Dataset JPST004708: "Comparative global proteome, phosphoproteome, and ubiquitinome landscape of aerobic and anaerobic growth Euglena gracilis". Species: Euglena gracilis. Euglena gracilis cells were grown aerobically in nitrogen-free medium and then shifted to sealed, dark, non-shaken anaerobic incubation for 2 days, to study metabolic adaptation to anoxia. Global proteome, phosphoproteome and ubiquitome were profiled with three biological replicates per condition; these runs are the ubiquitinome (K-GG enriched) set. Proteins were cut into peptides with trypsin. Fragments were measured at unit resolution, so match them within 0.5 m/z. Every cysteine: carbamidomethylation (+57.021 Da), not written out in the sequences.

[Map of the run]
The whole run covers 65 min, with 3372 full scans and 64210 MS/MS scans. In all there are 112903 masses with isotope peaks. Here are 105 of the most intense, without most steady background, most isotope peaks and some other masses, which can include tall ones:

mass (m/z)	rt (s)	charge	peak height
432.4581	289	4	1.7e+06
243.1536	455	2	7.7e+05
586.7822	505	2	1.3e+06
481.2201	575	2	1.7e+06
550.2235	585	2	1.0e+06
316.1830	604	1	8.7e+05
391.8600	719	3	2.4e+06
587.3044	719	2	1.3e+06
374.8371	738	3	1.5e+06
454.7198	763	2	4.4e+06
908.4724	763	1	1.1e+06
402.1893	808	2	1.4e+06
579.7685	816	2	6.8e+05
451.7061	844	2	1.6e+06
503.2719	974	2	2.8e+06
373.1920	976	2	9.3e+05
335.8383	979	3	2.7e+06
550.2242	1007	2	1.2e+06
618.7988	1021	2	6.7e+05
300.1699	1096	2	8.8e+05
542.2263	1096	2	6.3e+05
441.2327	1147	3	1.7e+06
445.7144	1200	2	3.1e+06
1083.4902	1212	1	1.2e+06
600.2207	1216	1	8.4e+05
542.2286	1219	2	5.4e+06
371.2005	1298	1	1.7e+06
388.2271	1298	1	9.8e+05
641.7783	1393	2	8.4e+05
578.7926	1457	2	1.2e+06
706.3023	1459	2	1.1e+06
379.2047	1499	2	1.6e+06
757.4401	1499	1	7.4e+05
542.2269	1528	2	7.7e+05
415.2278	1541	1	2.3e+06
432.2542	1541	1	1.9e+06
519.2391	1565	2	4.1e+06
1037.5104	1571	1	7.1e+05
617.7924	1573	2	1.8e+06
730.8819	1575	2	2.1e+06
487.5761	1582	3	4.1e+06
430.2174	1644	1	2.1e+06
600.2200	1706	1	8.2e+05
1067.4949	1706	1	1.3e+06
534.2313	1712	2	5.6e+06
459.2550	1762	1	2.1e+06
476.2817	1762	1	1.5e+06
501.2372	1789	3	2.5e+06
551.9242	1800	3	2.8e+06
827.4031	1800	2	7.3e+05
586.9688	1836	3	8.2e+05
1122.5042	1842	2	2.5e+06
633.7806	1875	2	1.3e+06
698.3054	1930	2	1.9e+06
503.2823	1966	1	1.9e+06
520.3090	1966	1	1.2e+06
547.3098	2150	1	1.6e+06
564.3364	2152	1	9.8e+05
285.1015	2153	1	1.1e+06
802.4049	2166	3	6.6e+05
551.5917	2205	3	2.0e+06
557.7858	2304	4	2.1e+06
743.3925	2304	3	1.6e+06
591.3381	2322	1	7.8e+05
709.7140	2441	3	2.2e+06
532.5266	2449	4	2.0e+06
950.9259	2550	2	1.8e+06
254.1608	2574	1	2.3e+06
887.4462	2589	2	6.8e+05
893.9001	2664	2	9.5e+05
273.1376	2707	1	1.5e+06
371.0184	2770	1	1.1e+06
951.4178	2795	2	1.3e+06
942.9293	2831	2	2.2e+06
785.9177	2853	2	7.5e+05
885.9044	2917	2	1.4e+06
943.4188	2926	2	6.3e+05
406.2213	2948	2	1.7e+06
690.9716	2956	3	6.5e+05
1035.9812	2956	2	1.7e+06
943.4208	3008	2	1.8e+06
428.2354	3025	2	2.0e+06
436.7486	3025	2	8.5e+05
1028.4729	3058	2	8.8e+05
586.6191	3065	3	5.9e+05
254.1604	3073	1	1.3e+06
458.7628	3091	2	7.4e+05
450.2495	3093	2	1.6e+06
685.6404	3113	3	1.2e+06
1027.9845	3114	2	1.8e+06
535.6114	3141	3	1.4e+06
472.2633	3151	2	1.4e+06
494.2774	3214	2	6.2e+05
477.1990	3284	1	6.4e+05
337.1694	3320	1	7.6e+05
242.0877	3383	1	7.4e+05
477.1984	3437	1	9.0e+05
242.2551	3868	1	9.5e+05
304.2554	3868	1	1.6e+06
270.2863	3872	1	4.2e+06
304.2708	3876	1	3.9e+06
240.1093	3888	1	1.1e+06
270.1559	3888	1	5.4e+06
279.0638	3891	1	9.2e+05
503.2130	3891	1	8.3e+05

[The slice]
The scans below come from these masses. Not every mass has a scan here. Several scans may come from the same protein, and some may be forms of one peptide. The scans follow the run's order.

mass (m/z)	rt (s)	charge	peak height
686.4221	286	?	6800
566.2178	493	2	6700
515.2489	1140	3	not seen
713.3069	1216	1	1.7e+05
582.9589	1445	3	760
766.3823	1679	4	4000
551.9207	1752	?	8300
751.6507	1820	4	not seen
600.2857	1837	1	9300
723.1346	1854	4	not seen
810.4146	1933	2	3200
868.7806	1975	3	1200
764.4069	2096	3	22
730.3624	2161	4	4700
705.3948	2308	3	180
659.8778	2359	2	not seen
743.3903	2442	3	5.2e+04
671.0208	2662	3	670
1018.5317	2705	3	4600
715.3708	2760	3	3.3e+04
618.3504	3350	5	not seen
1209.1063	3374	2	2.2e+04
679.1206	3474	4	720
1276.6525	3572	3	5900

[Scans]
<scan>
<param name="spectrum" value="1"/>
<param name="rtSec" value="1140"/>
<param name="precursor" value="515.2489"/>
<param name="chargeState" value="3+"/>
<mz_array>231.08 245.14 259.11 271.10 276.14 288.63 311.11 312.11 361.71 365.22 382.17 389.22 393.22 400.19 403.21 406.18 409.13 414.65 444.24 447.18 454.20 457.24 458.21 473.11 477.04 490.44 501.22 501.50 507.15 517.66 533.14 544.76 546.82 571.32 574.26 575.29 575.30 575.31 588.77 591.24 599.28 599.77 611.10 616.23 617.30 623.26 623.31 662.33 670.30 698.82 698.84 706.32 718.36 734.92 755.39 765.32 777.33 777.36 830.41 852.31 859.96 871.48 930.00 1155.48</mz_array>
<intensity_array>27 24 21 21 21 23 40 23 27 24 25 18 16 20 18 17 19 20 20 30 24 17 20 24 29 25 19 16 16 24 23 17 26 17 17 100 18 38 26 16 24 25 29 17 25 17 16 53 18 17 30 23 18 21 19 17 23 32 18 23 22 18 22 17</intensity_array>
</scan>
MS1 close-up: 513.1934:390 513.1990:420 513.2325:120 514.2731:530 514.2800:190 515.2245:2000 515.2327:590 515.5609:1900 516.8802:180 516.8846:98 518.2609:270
Fragment ions: 276.14 (y2 +TR); 389.22 (y3 +I); 575.29 (y5 +GE); 662.33 (y6 +S); 777.36 (y7 +D); 447.18 (y8++ +D); 617.30 (y10++ +K[GG]V); 698.84 (y11++ +Y); 311.11 (b2 +FY); 1155.48 (b9); 259.11 (y2-NH3); 501.22 (y4-NH3)
Call: FYK[GG]VDDSGEITR - 99%
From: Ubiquitin-ribosomal protein eL40 fusion protein (A0A7L5NVQ0, Euglena gracilis)

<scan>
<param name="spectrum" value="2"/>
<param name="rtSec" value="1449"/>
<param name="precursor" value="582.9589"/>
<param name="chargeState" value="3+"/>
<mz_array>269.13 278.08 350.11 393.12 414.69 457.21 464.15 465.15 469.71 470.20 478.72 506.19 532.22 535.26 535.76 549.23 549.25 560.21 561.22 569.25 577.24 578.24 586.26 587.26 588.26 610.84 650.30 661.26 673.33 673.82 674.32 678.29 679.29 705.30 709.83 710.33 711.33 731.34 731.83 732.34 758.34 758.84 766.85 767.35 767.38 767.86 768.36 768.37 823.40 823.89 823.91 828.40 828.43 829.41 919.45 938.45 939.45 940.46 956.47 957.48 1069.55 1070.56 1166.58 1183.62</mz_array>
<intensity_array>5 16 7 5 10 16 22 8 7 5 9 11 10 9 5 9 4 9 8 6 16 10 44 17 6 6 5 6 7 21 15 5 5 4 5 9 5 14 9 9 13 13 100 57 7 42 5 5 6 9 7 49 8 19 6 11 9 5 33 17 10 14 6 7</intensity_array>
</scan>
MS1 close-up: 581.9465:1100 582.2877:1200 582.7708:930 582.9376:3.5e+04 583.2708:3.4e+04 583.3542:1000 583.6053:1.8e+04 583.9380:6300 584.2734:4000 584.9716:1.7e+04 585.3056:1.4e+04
Fragment ions: 269.13 (y2 +LH); 457.21 (y4 +ST); 586.26 (y5 +E); 828.40 (y6 +K[GG]); 414.69 (y6++); 956.47 (y7 +Q); 478.72 (y7++); 1069.55 (y8 +I); 535.26 (y8++); 1183.62 (y9 +N); 673.82 (y10++ +Y); 731.83 (y11++ +D); 766.85 (y12++ +A); 823.89 (y13++ +L); 549.23 (y13+++); 678.29 (b6); 919.45 (b8 +IQ); 938.45 (y7-H2O); 469.71 (y7-H2O++); 1166.58 (y9-NH3); 661.26 (b6-NH3); 650.30 (a6); 758.34 (y12-NH3++ or y12-H2O++); 577.24 (parent-H2O+++); 587.26 (y5 M+1); 957.48 (y7 M+1)
Call: TLADYNIQK[GG]ESTLH - 99%
From: Ubiquitin-ribosomal protein eL40 fusion protein (A0A7L5NVQ0, Euglena gracilis)

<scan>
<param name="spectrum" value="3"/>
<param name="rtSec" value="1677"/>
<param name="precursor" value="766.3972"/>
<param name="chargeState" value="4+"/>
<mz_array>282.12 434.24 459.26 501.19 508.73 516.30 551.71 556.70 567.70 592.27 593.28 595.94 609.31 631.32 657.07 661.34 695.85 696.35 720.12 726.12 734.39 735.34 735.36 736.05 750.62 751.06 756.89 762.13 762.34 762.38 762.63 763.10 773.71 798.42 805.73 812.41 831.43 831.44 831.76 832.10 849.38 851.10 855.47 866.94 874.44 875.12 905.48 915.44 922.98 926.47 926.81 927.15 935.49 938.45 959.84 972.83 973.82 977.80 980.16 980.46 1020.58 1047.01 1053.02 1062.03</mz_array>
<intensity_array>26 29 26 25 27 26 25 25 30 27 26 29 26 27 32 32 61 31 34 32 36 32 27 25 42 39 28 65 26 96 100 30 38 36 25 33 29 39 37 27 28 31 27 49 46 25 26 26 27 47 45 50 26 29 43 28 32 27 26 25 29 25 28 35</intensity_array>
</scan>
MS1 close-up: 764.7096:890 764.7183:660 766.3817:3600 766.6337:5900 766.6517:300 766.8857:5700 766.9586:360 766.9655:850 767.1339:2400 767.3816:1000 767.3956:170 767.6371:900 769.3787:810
Fragment ions: 459.26 (y4); 516.30 (y5 +G); 831.44 (y8 +TVD); 959.84 (y9 +K); 798.42 (y15++); 866.94 (y16++ +H); 973.82 (y18++ +TI); 926.81 (y26+++); 938.45 (b18++)
Call: EGVGVEKGLM[Oxidation]TTIHAYTATQKTVDGPSKK - 99%
From: Glyceraldehyde-3-phosphate dehydrogenase (gapC, Q43311, Euglena gracilis)

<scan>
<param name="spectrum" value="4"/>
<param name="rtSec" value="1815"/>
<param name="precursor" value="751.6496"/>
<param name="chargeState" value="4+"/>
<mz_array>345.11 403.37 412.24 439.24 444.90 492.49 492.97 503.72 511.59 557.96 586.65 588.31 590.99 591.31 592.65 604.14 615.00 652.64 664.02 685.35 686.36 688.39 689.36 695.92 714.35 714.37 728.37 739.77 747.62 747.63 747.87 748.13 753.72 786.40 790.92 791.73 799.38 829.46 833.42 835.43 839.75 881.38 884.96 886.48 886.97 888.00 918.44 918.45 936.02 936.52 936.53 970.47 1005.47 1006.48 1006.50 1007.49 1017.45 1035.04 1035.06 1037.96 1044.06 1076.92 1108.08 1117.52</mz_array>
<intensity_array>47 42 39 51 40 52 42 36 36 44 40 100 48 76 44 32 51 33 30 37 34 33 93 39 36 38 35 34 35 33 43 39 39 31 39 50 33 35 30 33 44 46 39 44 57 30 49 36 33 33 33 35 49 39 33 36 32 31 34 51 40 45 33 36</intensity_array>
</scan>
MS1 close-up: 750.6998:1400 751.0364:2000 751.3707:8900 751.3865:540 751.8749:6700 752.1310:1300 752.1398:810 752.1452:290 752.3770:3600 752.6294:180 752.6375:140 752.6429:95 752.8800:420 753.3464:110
Fragment ions: 588.31 (y5); 689.36 (y6 +T); 918.44 (y8 +ND); 1005.47 (y9 +S); 1006.48 (y9 M+1)
Call: [Gln->pyro-Glu]-QIFVKTLTGK[GG]TITLEVESNDTIDNVK - 80% or [Gln->pyro-Glu]-QIFVK[GG]TLTGKTITLEVESNDTIDNVK - 10%
From: Ubiquitin-ribosomal protein eL40 fusion protein (A0A7L5NVQ0, Euglena gracilis)

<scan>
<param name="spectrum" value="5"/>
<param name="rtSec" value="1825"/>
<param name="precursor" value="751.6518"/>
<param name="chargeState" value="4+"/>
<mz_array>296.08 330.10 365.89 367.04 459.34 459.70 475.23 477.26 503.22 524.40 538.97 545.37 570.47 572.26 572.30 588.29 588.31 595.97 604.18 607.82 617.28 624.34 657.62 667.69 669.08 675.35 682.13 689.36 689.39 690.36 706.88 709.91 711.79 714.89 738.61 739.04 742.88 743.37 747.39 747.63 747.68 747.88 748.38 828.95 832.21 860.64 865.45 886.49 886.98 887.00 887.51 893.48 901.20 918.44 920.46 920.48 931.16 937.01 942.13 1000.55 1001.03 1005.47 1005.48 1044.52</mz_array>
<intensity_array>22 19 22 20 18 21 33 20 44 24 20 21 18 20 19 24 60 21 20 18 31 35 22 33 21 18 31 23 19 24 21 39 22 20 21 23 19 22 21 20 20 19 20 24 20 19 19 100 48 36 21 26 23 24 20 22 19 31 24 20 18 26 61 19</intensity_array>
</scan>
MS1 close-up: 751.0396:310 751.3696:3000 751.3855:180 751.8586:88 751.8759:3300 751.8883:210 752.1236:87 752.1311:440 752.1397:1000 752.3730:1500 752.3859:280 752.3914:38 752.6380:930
Fragment ions: 475.23 (y4); 588.31 (y5 +I); 689.36 (y6 +T); 918.44 (y8 +ND); 459.70 (y8++); 1005.48 (y9 +S); 503.22 (y9++); 617.28 (y11++ +VE); 738.61 (y13++ +LE); 624.34 (b16+++); 1000.55 (b17++ +E); 886.49 (b15++ or a8); 747.39 (parent-H2O++++)
Call: [Gln->pyro-Glu]-QIFVKTLTGK[GG]TITLEVESNDTIDNVK - 90% or [Gln->pyro-Glu]-QIFVK[GG]TLTGKTITLEVESNDTIDNVK - 10%
From: Ubiquitin-ribosomal protein eL40 fusion protein (A0A7L5NVQ0, Euglena gracilis)

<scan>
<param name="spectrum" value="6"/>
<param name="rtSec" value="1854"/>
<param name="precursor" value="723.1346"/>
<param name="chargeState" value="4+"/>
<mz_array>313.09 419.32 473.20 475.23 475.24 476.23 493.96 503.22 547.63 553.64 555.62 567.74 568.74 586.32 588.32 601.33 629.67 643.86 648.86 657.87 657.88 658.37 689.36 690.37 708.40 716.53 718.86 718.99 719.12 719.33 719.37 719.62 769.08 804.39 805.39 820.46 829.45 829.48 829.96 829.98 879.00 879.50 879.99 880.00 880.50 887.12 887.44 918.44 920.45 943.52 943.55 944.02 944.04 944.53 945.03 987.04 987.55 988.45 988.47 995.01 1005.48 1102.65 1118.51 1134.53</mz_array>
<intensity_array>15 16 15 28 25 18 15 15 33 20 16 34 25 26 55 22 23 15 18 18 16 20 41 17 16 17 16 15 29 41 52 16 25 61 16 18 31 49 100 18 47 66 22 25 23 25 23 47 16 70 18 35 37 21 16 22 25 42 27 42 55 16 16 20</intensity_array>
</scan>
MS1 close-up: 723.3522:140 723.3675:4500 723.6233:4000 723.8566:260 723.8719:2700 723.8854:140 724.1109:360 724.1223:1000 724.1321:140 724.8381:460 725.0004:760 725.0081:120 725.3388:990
Relative to scan 5, the neutral mass is about 114.07 Da lighter. Recurring here: scan 5's y4, y5, y6, y8, y9 and y9++.
Fragment ions: 475.23 (y4); 588.32 (y5 +I); 689.36 (y6 +T); 804.39 (y7 +D); 918.44 (y8 +N); 1005.48 (y9 +S); 503.22 (y9++); 1134.53 (y10 +E); 567.74 (y10++); 988.45 (y18++); 708.40 (b13++); 829.48 (b15++ +LE); 879.00 (b16++ +V); 987.04 (b18++ +ES); 943.52 (b17++ or a9); 718.86 (parent-H2O++++); 690.37 (y6 M+1); 805.39 (y7 M+1)
Call: [Gln->pyro-Glu]-QIFVKTLTGKTITLEVESNDTIDNVK - 90%
From: Ubiquitin-ribosomal protein eL40 fusion protein (A0A7L5NVQ0, Euglena gracilis)

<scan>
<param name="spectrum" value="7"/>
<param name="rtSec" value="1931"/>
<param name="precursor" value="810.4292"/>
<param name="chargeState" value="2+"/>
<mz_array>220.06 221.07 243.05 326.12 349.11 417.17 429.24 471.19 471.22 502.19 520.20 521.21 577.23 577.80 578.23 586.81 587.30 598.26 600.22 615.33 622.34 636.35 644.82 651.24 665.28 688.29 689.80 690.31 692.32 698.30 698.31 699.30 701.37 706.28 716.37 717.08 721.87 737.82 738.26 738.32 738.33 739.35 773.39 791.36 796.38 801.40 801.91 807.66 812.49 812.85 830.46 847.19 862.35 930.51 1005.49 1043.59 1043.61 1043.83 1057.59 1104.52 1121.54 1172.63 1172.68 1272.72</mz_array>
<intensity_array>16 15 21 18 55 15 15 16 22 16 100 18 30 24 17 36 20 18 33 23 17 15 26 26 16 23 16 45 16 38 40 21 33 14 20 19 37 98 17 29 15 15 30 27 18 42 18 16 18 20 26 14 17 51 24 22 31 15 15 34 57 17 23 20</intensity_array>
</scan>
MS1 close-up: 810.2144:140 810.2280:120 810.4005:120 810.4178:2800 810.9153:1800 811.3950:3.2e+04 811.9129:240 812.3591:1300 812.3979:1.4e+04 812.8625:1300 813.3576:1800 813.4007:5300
Fragment ions: 220.06 (y2 +SN); 349.11 (y3 +E); 577.23 (y5 +EV); 690.31 (y6 +L); 791.36 (y7 +T); 1005.49 (y9 +TI); 615.33 (b5); 716.37 (b6 +T); 930.51 (b8 +IT); 1043.61 (b9 +L); 1172.68 (b10 +E); 586.81 (b10++); 636.35 (b11++ +V); 701.37 (b12++ +E); 773.39 (y7-H2O); 598.26 (b5-NH3); 698.31 (b6-H2O); 812.49 (b7-NH3); 587.30 (a5); 688.29 (a6); 801.40 (parent-H2O++)
Call: TLTGK[GG]TITLEVESN - 99%
From: Ubiquitin-ribosomal protein eL40 fusion protein (A0A7L5NVQ0, Euglena gracilis)

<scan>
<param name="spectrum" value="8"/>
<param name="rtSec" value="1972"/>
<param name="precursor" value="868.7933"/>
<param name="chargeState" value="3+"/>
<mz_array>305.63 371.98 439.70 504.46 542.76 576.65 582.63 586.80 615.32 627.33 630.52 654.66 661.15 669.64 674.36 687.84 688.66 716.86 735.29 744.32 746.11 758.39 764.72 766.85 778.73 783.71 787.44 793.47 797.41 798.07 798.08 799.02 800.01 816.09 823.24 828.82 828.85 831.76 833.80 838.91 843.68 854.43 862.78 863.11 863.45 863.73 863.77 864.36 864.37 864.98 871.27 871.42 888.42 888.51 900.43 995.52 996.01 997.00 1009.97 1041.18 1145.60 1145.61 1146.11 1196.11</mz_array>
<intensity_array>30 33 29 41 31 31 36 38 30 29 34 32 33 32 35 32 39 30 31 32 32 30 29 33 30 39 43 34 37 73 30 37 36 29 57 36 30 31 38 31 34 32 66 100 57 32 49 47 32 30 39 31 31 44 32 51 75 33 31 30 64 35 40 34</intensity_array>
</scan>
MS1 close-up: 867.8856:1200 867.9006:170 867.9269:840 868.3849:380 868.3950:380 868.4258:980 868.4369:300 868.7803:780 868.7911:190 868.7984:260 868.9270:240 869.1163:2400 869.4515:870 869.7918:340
Fragment ions: 674.36 (y6); 787.44 (y7 +I); 716.86 (y13++); 996.01 (y18++); 1145.60 (y20++ +GK[GG]); 1196.11 (y21++ +T); 615.32 (b5); 744.32 (b13++); 627.33 (b11-H2O++); 439.70 (y12-NH3+++ or y12-H2O+++); 888.42 (y8 or y16++); 863.11 (parent-H2O+++)
Call: TLTGK[GG]TITLEVESNDTIDNVKAK - 90%
From: Ubiquitin-ribosomal protein eL40 fusion protein (A0A7L5NVQ0, Euglena gracilis)

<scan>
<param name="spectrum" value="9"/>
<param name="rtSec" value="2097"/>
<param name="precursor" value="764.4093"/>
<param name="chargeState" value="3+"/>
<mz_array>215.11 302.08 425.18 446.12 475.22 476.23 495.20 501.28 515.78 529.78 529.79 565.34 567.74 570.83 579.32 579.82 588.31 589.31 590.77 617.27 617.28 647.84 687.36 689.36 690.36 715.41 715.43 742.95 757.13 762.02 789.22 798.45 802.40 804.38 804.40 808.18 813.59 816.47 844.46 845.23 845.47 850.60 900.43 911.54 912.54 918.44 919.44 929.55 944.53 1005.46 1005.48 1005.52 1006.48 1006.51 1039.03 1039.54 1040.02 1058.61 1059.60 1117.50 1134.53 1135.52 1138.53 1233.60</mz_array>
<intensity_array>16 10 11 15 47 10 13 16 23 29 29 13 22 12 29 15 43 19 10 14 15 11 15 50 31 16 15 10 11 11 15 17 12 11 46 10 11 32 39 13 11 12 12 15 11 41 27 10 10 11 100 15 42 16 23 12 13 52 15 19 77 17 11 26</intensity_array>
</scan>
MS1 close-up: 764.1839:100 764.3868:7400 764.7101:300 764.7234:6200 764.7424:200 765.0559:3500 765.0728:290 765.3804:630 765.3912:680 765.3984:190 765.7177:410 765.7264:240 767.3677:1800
Against scan 6, this peptide measures about 598.30 Da lighter. Shared peaks include that scan's y4, y5, y6, y7, y8, y9, y10 and y10++.
Fragment ions: 475.22 (y4); 588.31 (y5 +I); 689.36 (y6 +T); 804.40 (y7 +D); 918.44 (y8 +N); 1005.48 (y9 +S); 1134.53 (y10 +E); 567.74 (y10++); 1233.60 (y11 +V); 617.28 (y11++); 789.22 (y14++ +TLE); 1039.03 (y19++); 215.11 (b2 +TL); 501.28 (b5 +TGK); 715.41 (b7 +TI); 816.47 (b8 +T); 929.55 (b9 +L); 1058.61 (b10 +E); 529.79 (b10++); 579.32 (b11++ +V); 802.40 (b15++); 1117.50 (y10-NH3); 798.45 (b8-H2O); 911.54 (b9-H2O); 476.23 (y4 M+1); 589.31 (y5 M+1); 919.44 (y8 M+1); 1059.60 (b10 M+1); 1135.52 (y10 M+1)
Call: TLTGKTITLEVESNDTIDNVK - 99%
From: Ubiquitin-ribosomal protein eL40 fusion protein (A0A7L5NVQ0, Euglena gracilis)

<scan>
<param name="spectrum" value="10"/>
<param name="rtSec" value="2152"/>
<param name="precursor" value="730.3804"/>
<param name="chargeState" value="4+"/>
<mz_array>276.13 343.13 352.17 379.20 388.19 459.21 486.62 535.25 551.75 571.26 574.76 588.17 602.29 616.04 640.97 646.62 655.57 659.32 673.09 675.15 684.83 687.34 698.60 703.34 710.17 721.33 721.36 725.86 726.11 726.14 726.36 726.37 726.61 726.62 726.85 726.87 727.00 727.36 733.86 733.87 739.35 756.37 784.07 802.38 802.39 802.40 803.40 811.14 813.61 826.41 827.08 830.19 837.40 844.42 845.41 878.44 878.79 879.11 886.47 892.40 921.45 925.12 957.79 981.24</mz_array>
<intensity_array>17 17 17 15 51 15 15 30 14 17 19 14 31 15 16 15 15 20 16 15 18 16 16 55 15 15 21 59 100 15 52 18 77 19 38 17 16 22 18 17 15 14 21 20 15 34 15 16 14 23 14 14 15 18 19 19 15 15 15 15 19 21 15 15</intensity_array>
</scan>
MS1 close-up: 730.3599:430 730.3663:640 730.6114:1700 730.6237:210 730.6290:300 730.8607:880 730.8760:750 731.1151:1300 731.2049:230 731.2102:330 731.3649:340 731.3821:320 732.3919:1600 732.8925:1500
Fragment ions: 388.19 (y4); 602.29 (y6 +VD); 703.34 (y7 +T); 733.86 (y14++); 802.40 (y15++ +H); 343.13 (b4); 571.26 (b6 +VE); 756.37 (b8 +KG); 726.85 (b14++); 739.35 (b8-NH3 or b21+++); 726.11 (parent-H2O++++)
Call: EGVGVEKGLMTTIHAYTATQKTVDGPSK - 99%
From: Glyceraldehyde-3-phosphate dehydrogenase (gapC, Q43311, Euglena gracilis)

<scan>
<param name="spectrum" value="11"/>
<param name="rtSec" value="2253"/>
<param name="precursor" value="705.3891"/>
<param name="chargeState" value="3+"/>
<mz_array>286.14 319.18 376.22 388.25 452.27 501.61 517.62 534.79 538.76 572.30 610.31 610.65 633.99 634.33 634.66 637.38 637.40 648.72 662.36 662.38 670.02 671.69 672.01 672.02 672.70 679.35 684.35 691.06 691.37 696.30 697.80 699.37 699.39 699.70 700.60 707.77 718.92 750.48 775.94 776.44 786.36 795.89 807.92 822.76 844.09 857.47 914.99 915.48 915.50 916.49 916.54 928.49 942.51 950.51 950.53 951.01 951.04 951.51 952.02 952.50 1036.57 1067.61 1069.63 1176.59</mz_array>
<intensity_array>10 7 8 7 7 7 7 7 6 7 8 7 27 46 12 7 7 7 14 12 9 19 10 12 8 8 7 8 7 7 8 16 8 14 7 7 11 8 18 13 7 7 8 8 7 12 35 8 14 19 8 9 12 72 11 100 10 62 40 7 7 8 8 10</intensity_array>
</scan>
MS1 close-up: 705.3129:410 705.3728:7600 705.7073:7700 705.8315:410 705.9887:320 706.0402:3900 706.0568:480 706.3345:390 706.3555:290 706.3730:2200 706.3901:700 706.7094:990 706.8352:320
Compared with scan 2, this peptide measures about 367.29 Da heavier. Moved by the same mass, divided by the ion's charge: scan 2's y7++ to 662.36 (y11++ here), y8++ to 718.92 (y12++ here), y10++ to 857.47 (y14++ here), y11++ to 914.99 (y15++ here), y13+++ to 672.02 (y17+++ here).
Fragment ions: 637.38 (y5); 319.18 (y5++); 750.48 (y6 +L); 1067.61 (y9 +EST); 662.36 (y11++ +QK); 718.92 (y12++ +I); 775.94 (y13++ +N); 857.47 (y14++ +Y); 914.99 (y15++ +D); 951.01 (y16++ +A); 634.33 (y16+++); 672.02 (y17+++ +L); 286.14 (b3 +TLA); 1176.59 (b10); 807.92 (b14++); 699.37 (parent-H2O+++)
Call: TLADYNIQKESTLHLVLR - 99%
From: Ubiquitin-ribosomal protein eL40 fusion protein (A0A7L5NVQ0, Euglena gracilis)

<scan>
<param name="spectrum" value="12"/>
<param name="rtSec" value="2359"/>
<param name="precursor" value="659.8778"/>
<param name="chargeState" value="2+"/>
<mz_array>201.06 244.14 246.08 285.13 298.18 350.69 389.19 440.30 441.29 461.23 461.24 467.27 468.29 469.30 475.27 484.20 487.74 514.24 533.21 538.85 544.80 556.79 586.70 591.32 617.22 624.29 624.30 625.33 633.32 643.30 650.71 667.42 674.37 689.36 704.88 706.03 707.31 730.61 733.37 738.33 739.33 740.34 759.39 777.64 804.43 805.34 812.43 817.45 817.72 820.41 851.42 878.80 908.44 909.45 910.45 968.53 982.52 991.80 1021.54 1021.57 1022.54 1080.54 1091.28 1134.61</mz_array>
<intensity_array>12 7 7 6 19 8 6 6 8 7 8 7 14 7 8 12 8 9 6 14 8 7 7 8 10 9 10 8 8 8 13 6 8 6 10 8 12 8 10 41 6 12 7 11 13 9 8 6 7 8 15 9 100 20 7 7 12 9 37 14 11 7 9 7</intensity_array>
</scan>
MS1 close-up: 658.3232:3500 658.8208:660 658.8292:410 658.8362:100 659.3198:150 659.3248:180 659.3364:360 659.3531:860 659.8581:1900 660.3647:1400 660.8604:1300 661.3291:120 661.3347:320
Fragment ions: 851.42 (y5); 908.44 (y6 +G); 1021.54 (y7 +L); 1134.61 (y8 +I); 298.18 (b3 +SPI); 468.29 (b5 +LG); 817.45 (b7 +YW); 440.30 (a5); 650.71 (parent-H2O++); 909.45 (y6 M+1)
Call: SPILGYWK[GG]IK - 70% or SPILGYWKIK[GG] - 10% or something else - 20%
From: Glutathione S-transferase class-mu 26 kDa isozyme (P08515, Schistosoma japonicum), if the peptide is right

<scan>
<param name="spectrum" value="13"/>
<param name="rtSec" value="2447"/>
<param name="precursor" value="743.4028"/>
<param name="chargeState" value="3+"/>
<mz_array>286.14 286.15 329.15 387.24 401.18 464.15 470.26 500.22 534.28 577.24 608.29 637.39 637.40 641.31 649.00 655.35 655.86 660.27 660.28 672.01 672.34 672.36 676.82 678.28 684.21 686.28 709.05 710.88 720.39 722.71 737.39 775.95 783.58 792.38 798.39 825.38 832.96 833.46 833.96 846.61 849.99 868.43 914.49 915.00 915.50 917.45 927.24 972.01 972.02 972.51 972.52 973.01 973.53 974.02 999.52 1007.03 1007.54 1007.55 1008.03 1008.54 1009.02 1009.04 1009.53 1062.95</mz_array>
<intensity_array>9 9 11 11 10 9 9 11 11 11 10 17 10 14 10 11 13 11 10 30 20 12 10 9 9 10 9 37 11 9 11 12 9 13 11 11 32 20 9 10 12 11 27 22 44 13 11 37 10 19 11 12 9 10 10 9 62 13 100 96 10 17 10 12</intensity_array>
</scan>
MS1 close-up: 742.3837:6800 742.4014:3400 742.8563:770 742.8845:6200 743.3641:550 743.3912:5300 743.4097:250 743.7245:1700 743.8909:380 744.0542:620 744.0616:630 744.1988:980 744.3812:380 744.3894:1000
Against scan 11, this peptide measures about 114.04 Da heavier. Recurring here: scan 11's b3 and y5. Shifted by that mass, divided by the ion's charge: that scan's y12++ to 775.95, y13++ to 832.96, y14++ to 914.49, y15++ to 972.01, y16++ to 1008.03.
Fragment ions: 387.24 (y3 +VLR); 500.22 (y4 +L); 637.39 (y5 +H); 534.28 (y9++); 655.35 (y10++ +K[GG]); 775.95 (y12++ +IQ); 832.96 (y13++ +N); 914.49 (y14++ +Y); 972.01 (y15++ +D); 1008.03 (y16++ +A); 286.15 (b3 +TLA); 401.18 (b4 +D); 678.28 (b6 +YN); 660.27 (b6-H2O)
Call: TLADYNIQK[GG]ESTLHLVLR - 99%
From: Ubiquitin-ribosomal protein eL40 fusion protein (A0A7L5NVQ0, Euglena gracilis)

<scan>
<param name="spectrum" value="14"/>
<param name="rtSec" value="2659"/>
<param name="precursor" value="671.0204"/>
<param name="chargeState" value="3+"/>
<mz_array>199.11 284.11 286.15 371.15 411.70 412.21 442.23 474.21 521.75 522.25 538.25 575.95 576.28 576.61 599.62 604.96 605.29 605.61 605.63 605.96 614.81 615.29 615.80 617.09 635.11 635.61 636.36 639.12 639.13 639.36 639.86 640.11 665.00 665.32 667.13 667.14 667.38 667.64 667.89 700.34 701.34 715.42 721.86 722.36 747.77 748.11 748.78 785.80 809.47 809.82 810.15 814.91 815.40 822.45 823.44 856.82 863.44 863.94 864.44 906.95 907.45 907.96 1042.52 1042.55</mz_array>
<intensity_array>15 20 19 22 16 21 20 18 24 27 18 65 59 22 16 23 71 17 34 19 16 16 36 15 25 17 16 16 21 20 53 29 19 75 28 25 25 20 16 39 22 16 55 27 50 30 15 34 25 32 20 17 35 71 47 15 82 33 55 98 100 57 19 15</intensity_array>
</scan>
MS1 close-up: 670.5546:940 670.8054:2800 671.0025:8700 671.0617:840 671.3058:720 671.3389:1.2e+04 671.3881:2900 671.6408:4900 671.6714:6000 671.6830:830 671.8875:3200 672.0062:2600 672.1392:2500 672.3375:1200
Fragment ions: 822.45 (y7); 411.70 (y7++); 1042.52 (y9 +GY); 522.25 (y9++); 615.29 (y10++ +W); 721.86 (y12++ +IT); 815.40 (y13++ +W); 863.44 (y14++ +P); 576.28 (y14+++); 907.45 (y15++ +S); 605.29 (y15+++); 199.11 (b2 +VV); 286.15 (b3 +S); 823.44 (y7 M+1)
Call: VVSPWITWGYPSHQVVR - 99%
From: 60S large subunit ribosomal protein uL30 (A0A7L5NWJ9, Euglena gracilis)

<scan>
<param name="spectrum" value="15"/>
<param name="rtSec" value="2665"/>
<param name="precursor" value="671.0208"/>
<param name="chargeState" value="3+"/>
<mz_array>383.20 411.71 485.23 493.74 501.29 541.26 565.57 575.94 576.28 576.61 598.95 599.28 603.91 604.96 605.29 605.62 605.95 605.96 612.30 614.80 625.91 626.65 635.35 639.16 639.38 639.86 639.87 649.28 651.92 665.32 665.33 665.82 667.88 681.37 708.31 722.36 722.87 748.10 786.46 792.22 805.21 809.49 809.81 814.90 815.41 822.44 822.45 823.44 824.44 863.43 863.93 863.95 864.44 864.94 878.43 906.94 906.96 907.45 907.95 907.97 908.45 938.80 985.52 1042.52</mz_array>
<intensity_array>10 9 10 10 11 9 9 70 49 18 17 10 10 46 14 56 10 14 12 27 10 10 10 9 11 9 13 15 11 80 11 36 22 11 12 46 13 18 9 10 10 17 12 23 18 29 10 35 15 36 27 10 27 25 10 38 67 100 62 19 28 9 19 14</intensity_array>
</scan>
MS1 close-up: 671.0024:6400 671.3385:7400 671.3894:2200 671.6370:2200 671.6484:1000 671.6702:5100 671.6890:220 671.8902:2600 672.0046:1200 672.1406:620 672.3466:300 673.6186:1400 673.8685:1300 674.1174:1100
The same precursor as scan 14 and at about the same time. Recurring here: that scan's y7, y9, y10++, y13++, y14++, y14+++, y15++ and y15+++.
Fragment ions: 501.29 (y4); 822.44 (y7 +PSH); 985.52 (y8 +Y); 1042.52 (y9 +G); 614.80 (y10++ +W); 665.82 (y11++ +T); 722.36 (y12++ +I); 814.90 (y13++ +W); 863.43 (y14++ +P); 575.94 (y14+++); 907.45 (y15++ +S); 604.96 (y15+++); 383.20 (b4); 485.23 (b8++)
Call: VVSPWITWGYPSHQVVR - 99%
From: 60S large subunit ribosomal protein uL30 (A0A7L5NWJ9, Euglena gracilis)

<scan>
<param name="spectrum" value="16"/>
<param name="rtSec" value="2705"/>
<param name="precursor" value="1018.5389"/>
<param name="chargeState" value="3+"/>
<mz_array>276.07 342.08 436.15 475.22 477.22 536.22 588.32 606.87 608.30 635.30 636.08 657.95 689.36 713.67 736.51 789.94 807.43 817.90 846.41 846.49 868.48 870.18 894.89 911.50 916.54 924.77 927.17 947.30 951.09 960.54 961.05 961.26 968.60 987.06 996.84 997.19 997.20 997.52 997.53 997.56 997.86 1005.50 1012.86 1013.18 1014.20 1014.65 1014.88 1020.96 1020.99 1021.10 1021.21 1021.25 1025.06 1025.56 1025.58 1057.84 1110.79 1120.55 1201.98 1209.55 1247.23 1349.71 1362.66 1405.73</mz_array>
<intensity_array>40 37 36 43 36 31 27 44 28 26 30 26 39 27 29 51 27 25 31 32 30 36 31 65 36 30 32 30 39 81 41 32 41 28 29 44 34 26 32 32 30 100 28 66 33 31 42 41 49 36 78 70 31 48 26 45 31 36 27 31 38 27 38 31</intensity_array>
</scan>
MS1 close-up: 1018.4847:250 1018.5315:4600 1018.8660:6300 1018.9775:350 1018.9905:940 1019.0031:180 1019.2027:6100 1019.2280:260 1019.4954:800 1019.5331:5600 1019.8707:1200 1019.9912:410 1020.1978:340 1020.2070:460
Relative to scan 9, the neutral mass is about 762.39 Da heavier. Recurring here: scan 9's y4, y5, y6 and y9.
Fragment ions: 475.22 (y4); 588.32 (y5 +I); 689.36 (y6 +T); 1005.50 (y9 +SND); 1362.66 (y12 +EVE); 807.43 (y22+++); 927.17 (y25+++ +IFV); 276.07 (b2 +M[Oxidation]Q); 536.22 (b4 +IF); 635.30 (b5 +V); 789.94 (b14++); 846.49 (b15++ +L); 911.50 (b16++ +E); 1025.56 (b18++ +VE); 1012.86 (parent-H2O+++)
Call: M[Oxidation]QIFVKTLTGKTITLEVESNDTIDNVK - 90%
From: Ubiquitin-ribosomal protein eL40 fusion protein (A0A7L5NVQ0, Euglena gracilis)

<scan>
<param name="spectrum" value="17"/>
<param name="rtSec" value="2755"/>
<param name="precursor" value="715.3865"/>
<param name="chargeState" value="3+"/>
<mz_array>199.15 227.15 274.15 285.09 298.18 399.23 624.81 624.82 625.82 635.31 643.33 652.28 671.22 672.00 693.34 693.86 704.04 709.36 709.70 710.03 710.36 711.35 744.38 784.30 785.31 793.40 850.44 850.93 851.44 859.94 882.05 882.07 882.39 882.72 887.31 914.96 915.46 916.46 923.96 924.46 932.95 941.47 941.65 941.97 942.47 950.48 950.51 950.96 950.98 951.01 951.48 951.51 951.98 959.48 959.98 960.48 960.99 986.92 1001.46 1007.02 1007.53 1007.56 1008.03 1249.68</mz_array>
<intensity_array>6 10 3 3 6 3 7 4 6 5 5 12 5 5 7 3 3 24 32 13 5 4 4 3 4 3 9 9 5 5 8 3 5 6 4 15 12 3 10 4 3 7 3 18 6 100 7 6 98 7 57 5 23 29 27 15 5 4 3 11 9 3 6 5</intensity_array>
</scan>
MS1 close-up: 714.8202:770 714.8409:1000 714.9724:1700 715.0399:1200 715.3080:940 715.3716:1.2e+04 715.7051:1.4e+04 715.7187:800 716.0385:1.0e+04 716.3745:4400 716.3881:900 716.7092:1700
Fragment ions: none
Call: no reliable match

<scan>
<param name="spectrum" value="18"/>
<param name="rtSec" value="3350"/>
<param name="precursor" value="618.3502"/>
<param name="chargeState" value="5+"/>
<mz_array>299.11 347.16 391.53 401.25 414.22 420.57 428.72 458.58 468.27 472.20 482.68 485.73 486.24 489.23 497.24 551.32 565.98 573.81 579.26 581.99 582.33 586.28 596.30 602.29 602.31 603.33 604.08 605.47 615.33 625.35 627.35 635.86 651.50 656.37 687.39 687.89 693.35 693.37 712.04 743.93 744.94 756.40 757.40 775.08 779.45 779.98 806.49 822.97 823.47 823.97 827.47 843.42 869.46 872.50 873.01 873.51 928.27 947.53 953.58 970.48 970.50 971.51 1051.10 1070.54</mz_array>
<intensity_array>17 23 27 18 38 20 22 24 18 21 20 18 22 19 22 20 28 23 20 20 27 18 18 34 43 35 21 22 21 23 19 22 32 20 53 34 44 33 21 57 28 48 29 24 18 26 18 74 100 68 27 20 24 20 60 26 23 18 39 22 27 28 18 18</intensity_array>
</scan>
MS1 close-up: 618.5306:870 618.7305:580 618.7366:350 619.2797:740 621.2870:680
Fragment ions: 596.30 (y6); 693.35 (y7 +P); 573.81 (y11++); 687.39 (y13++ +NL); 743.93 (y14++ +L); 779.45 (y15++ +A); 823.47 (y16++ +S); 873.01 (y17++ +V); 489.23 (b4); 602.31 (b5 +L); 756.40 (b7 +PG); 970.50 (b9 +VD); 485.73 (b9++); 971.51 (b18++); 579.26 (y6-NH3); 472.20 (b4-NH3); 827.47 (a8); 347.16 (a3 or y7++); 757.40 (b7 M+1)
Call: AFRNLPGVDINFVSALNLLRLAPGGHIGR - 99%
From: Large ribosomal subunit protein uL4 (A0A7L5NSZ8, Euglena gracilis)

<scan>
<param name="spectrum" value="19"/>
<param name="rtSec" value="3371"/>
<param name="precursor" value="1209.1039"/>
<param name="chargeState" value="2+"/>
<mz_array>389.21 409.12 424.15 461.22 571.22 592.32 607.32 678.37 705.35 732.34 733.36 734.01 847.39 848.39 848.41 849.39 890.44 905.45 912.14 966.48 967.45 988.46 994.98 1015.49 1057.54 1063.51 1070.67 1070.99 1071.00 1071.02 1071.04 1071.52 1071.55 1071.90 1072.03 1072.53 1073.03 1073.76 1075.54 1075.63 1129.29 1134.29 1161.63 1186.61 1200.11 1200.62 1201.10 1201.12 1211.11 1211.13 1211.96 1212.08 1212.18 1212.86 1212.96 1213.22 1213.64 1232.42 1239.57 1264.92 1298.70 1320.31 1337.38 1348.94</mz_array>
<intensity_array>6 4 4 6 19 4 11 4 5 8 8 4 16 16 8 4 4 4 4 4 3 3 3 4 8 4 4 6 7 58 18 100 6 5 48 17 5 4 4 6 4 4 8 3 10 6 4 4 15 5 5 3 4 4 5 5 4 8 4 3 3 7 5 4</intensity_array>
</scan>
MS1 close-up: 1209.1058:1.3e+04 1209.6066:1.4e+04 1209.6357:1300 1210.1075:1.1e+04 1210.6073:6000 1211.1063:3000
Fragment ions: 389.21 (y3 +ELK); 607.32 (y5 +FA); 678.37 (y6 +A); 890.44 (y8 +PD); 1071.52 (y21++); 732.34 (b7); 847.39 (b8 +D); 1057.54 (b10 +PL); 1298.70 (b13 +GLA); 988.46 (y9-NH3); 1200.11 (parent-H2O++)
Call: LYPGGPFDPLGLANDPDAFAELK - 90%
From: Chlorophyll a/b binding protein (LHCPII, Q39726, Euglena gracilis)

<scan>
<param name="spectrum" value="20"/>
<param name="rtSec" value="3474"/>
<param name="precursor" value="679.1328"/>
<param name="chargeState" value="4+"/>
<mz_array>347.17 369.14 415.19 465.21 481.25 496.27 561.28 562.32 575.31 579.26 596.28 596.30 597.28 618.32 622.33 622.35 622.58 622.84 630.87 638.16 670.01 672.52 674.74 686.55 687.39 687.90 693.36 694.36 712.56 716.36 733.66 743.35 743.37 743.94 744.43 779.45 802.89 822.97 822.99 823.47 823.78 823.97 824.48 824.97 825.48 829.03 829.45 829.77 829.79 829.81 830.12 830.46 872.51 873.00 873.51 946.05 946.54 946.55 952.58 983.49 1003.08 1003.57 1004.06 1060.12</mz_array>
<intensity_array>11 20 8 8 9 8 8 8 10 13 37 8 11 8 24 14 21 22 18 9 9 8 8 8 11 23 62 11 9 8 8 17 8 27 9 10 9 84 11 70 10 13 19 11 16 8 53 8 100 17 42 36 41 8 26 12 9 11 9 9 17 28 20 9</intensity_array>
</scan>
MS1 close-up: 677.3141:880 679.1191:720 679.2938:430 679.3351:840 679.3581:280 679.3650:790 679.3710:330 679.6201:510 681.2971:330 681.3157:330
Against scan 18, the neutral mass is about 374.21 Da lighter. The peaks in common include scan 18's y7, y14++, y15++ and y16++.
Fragment ions: 693.36 (y7); 347.17 (y7++); 687.90 (y13++); 743.94 (y14++ +L); 779.45 (y15++ +A); 822.97 (y16++ +S); 872.51 (y17++ +V); 946.05 (y18++ +F); 1003.57 (y19++ +N); 829.79 (y24+++); 481.25 (b5); 465.21 (y4-NH3); 579.26 (b6-NH3 or y6-NH3); 596.28 (y6 or b6); 674.74 (parent-H2O++++); 694.36 (y7 M+1)
Call: NLPGVDINFVSALNLLRLAPGGHIGR - 90%
From: Large ribosomal subunit protein uL4 (A0A7L5NSZ8, Euglena gracilis)

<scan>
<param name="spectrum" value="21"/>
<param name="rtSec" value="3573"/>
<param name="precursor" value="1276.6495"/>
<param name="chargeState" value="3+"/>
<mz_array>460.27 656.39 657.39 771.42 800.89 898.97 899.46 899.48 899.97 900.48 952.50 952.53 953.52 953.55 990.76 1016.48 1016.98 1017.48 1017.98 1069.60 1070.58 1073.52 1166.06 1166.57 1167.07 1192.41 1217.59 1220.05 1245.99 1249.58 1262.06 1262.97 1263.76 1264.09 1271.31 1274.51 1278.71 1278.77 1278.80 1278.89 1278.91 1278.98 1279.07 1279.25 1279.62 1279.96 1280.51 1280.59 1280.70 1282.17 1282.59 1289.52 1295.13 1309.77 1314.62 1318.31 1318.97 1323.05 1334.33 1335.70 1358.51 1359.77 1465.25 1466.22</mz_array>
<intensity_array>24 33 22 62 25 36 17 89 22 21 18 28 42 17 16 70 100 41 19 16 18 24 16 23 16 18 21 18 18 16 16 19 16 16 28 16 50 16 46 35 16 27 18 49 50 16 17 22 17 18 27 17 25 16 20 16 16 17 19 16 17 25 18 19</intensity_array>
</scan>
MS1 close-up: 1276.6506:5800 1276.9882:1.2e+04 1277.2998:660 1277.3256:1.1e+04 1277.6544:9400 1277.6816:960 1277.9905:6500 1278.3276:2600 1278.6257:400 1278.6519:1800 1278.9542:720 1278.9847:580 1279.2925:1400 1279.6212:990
Fragment ions: 460.27 (y4); 656.39 (y6 +PV); 771.42 (y7 +D); 899.48 (y9 +GA); 1069.60 (y11 +GL); 1016.98 (y20++); 1073.52 (y21++ +L); 1166.06 (y23++ +GE); 952.53 (b9); 898.97 (b17++); 1465.25 (b28++); 1335.70 (b25-H2O++)
Call: WLGPLTGQVPAYLTGELPGDYGWDTAGLGADPVTLAR - 90%
From: Chlorophyll a/b binding protein (LHCPII, Q39726, Euglena gracilis)

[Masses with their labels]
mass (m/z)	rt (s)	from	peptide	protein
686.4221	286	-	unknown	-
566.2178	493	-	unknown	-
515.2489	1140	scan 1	FYK[GG]VDDSGEITR	Ubiquitin-ribosomal protein eL40 fusion protein (A0A7L5NVQ0)
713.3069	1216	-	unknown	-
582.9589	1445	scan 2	TLADYNIQK[GG]ESTLH	Ubiquitin-ribosomal protein eL40 fusion protein (A0A7L5NVQ0)
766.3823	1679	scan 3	EGVGVEKGLM[Oxidation]TTIHAYTATQKTVDGPSKK	gapC
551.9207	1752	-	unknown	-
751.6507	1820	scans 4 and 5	[Gln->pyro-Glu]-QIFVKTLTGK[GG]TITLEVESNDTIDNVK (site uncertain)	Ubiquitin-ribosomal protein eL40 fusion protein (A0A7L5NVQ0)
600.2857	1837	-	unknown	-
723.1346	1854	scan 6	[Gln->pyro-Glu]-QIFVKTLTGKTITLEVESNDTIDNVK	Ubiquitin-ribosomal protein eL40 fusion protein (A0A7L5NVQ0)
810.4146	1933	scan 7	TLTGK[GG]TITLEVESN	Ubiquitin-ribosomal protein eL40 fusion protein (A0A7L5NVQ0)
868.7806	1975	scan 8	TLTGK[GG]TITLEVESNDTIDNVKAK	Ubiquitin-ribosomal protein eL40 fusion protein (A0A7L5NVQ0)
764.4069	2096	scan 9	TLTGKTITLEVESNDTIDNVK	Ubiquitin-ribosomal protein eL40 fusion protein (A0A7L5NVQ0)
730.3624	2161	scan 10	EGVGVEKGLMTTIHAYTATQKTVDGPSK	gapC
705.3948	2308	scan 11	TLADYNIQKESTLHLVLR	Ubiquitin-ribosomal protein eL40 fusion protein (A0A7L5NVQ0)
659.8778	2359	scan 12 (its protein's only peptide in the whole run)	SPILGYWK[GG]IK (uncertain)	Glutathione S-transferase class-mu 26 kDa isozyme (P08515), if the peptide is right (rests on one peptide)
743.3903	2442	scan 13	TLADYNIQK[GG]ESTLHLVLR	Ubiquitin-ribosomal protein eL40 fusion protein (A0A7L5NVQ0)
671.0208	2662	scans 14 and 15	VVSPWITWGYPSHQVVR	60S large subunit ribosomal protein uL30 (A0A7L5NWJ9)
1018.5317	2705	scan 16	M[Oxidation]QIFVKTLTGKTITLEVESNDTIDNVK	Ubiquitin-ribosomal protein eL40 fusion protein (A0A7L5NVQ0)
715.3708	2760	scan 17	unknown	-
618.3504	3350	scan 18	AFRNLPGVDINFVSALNLLRLAPGGHIGR	Large ribosomal subunit protein uL4 (A0A7L5NSZ8)
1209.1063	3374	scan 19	LYPGGPFDPLGLANDPDAFAELK	LHCPII
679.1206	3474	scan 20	NLPGVDINFVSALNLLRLAPGGHIGR	Large ribosomal subunit protein uL4 (A0A7L5NSZ8)
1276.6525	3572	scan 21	WLGPLTGQVPAYLTGELPGDYGWDTAGLGADPVTLAR	LHCPII

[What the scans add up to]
- Scans 1, 2, 4, 5, 6, 7, 8, 9, 11, 13 and 16: 8 peptides of Ubiquitin-ribosomal protein eL40 fusion protein (A0A7L5NVQ0, Euglena gracilis). These scans cover residues 1-29, 55-72 and 106-117 of its 157 residues.
- Scans 3 and 10: 2 peptides of Glyceraldehyde-3-phosphate dehydrogenase (gapC, Q43311, Euglena gracilis). These scans cover residues 181-209 of its 353 residues.
- Scans 18 and 20: 2 peptides of Large ribosomal subunit protein uL4 (A0A7L5NSZ8, Euglena gracilis). These scans cover residues 214-242 of its 375 residues.
- Scans 19 and 21: 2 peptides of Chlorophyll a/b binding protein (LHCPII, Q39726, Euglena gracilis). These scans cover residues 160-196 and 293-315 of its 334 residues.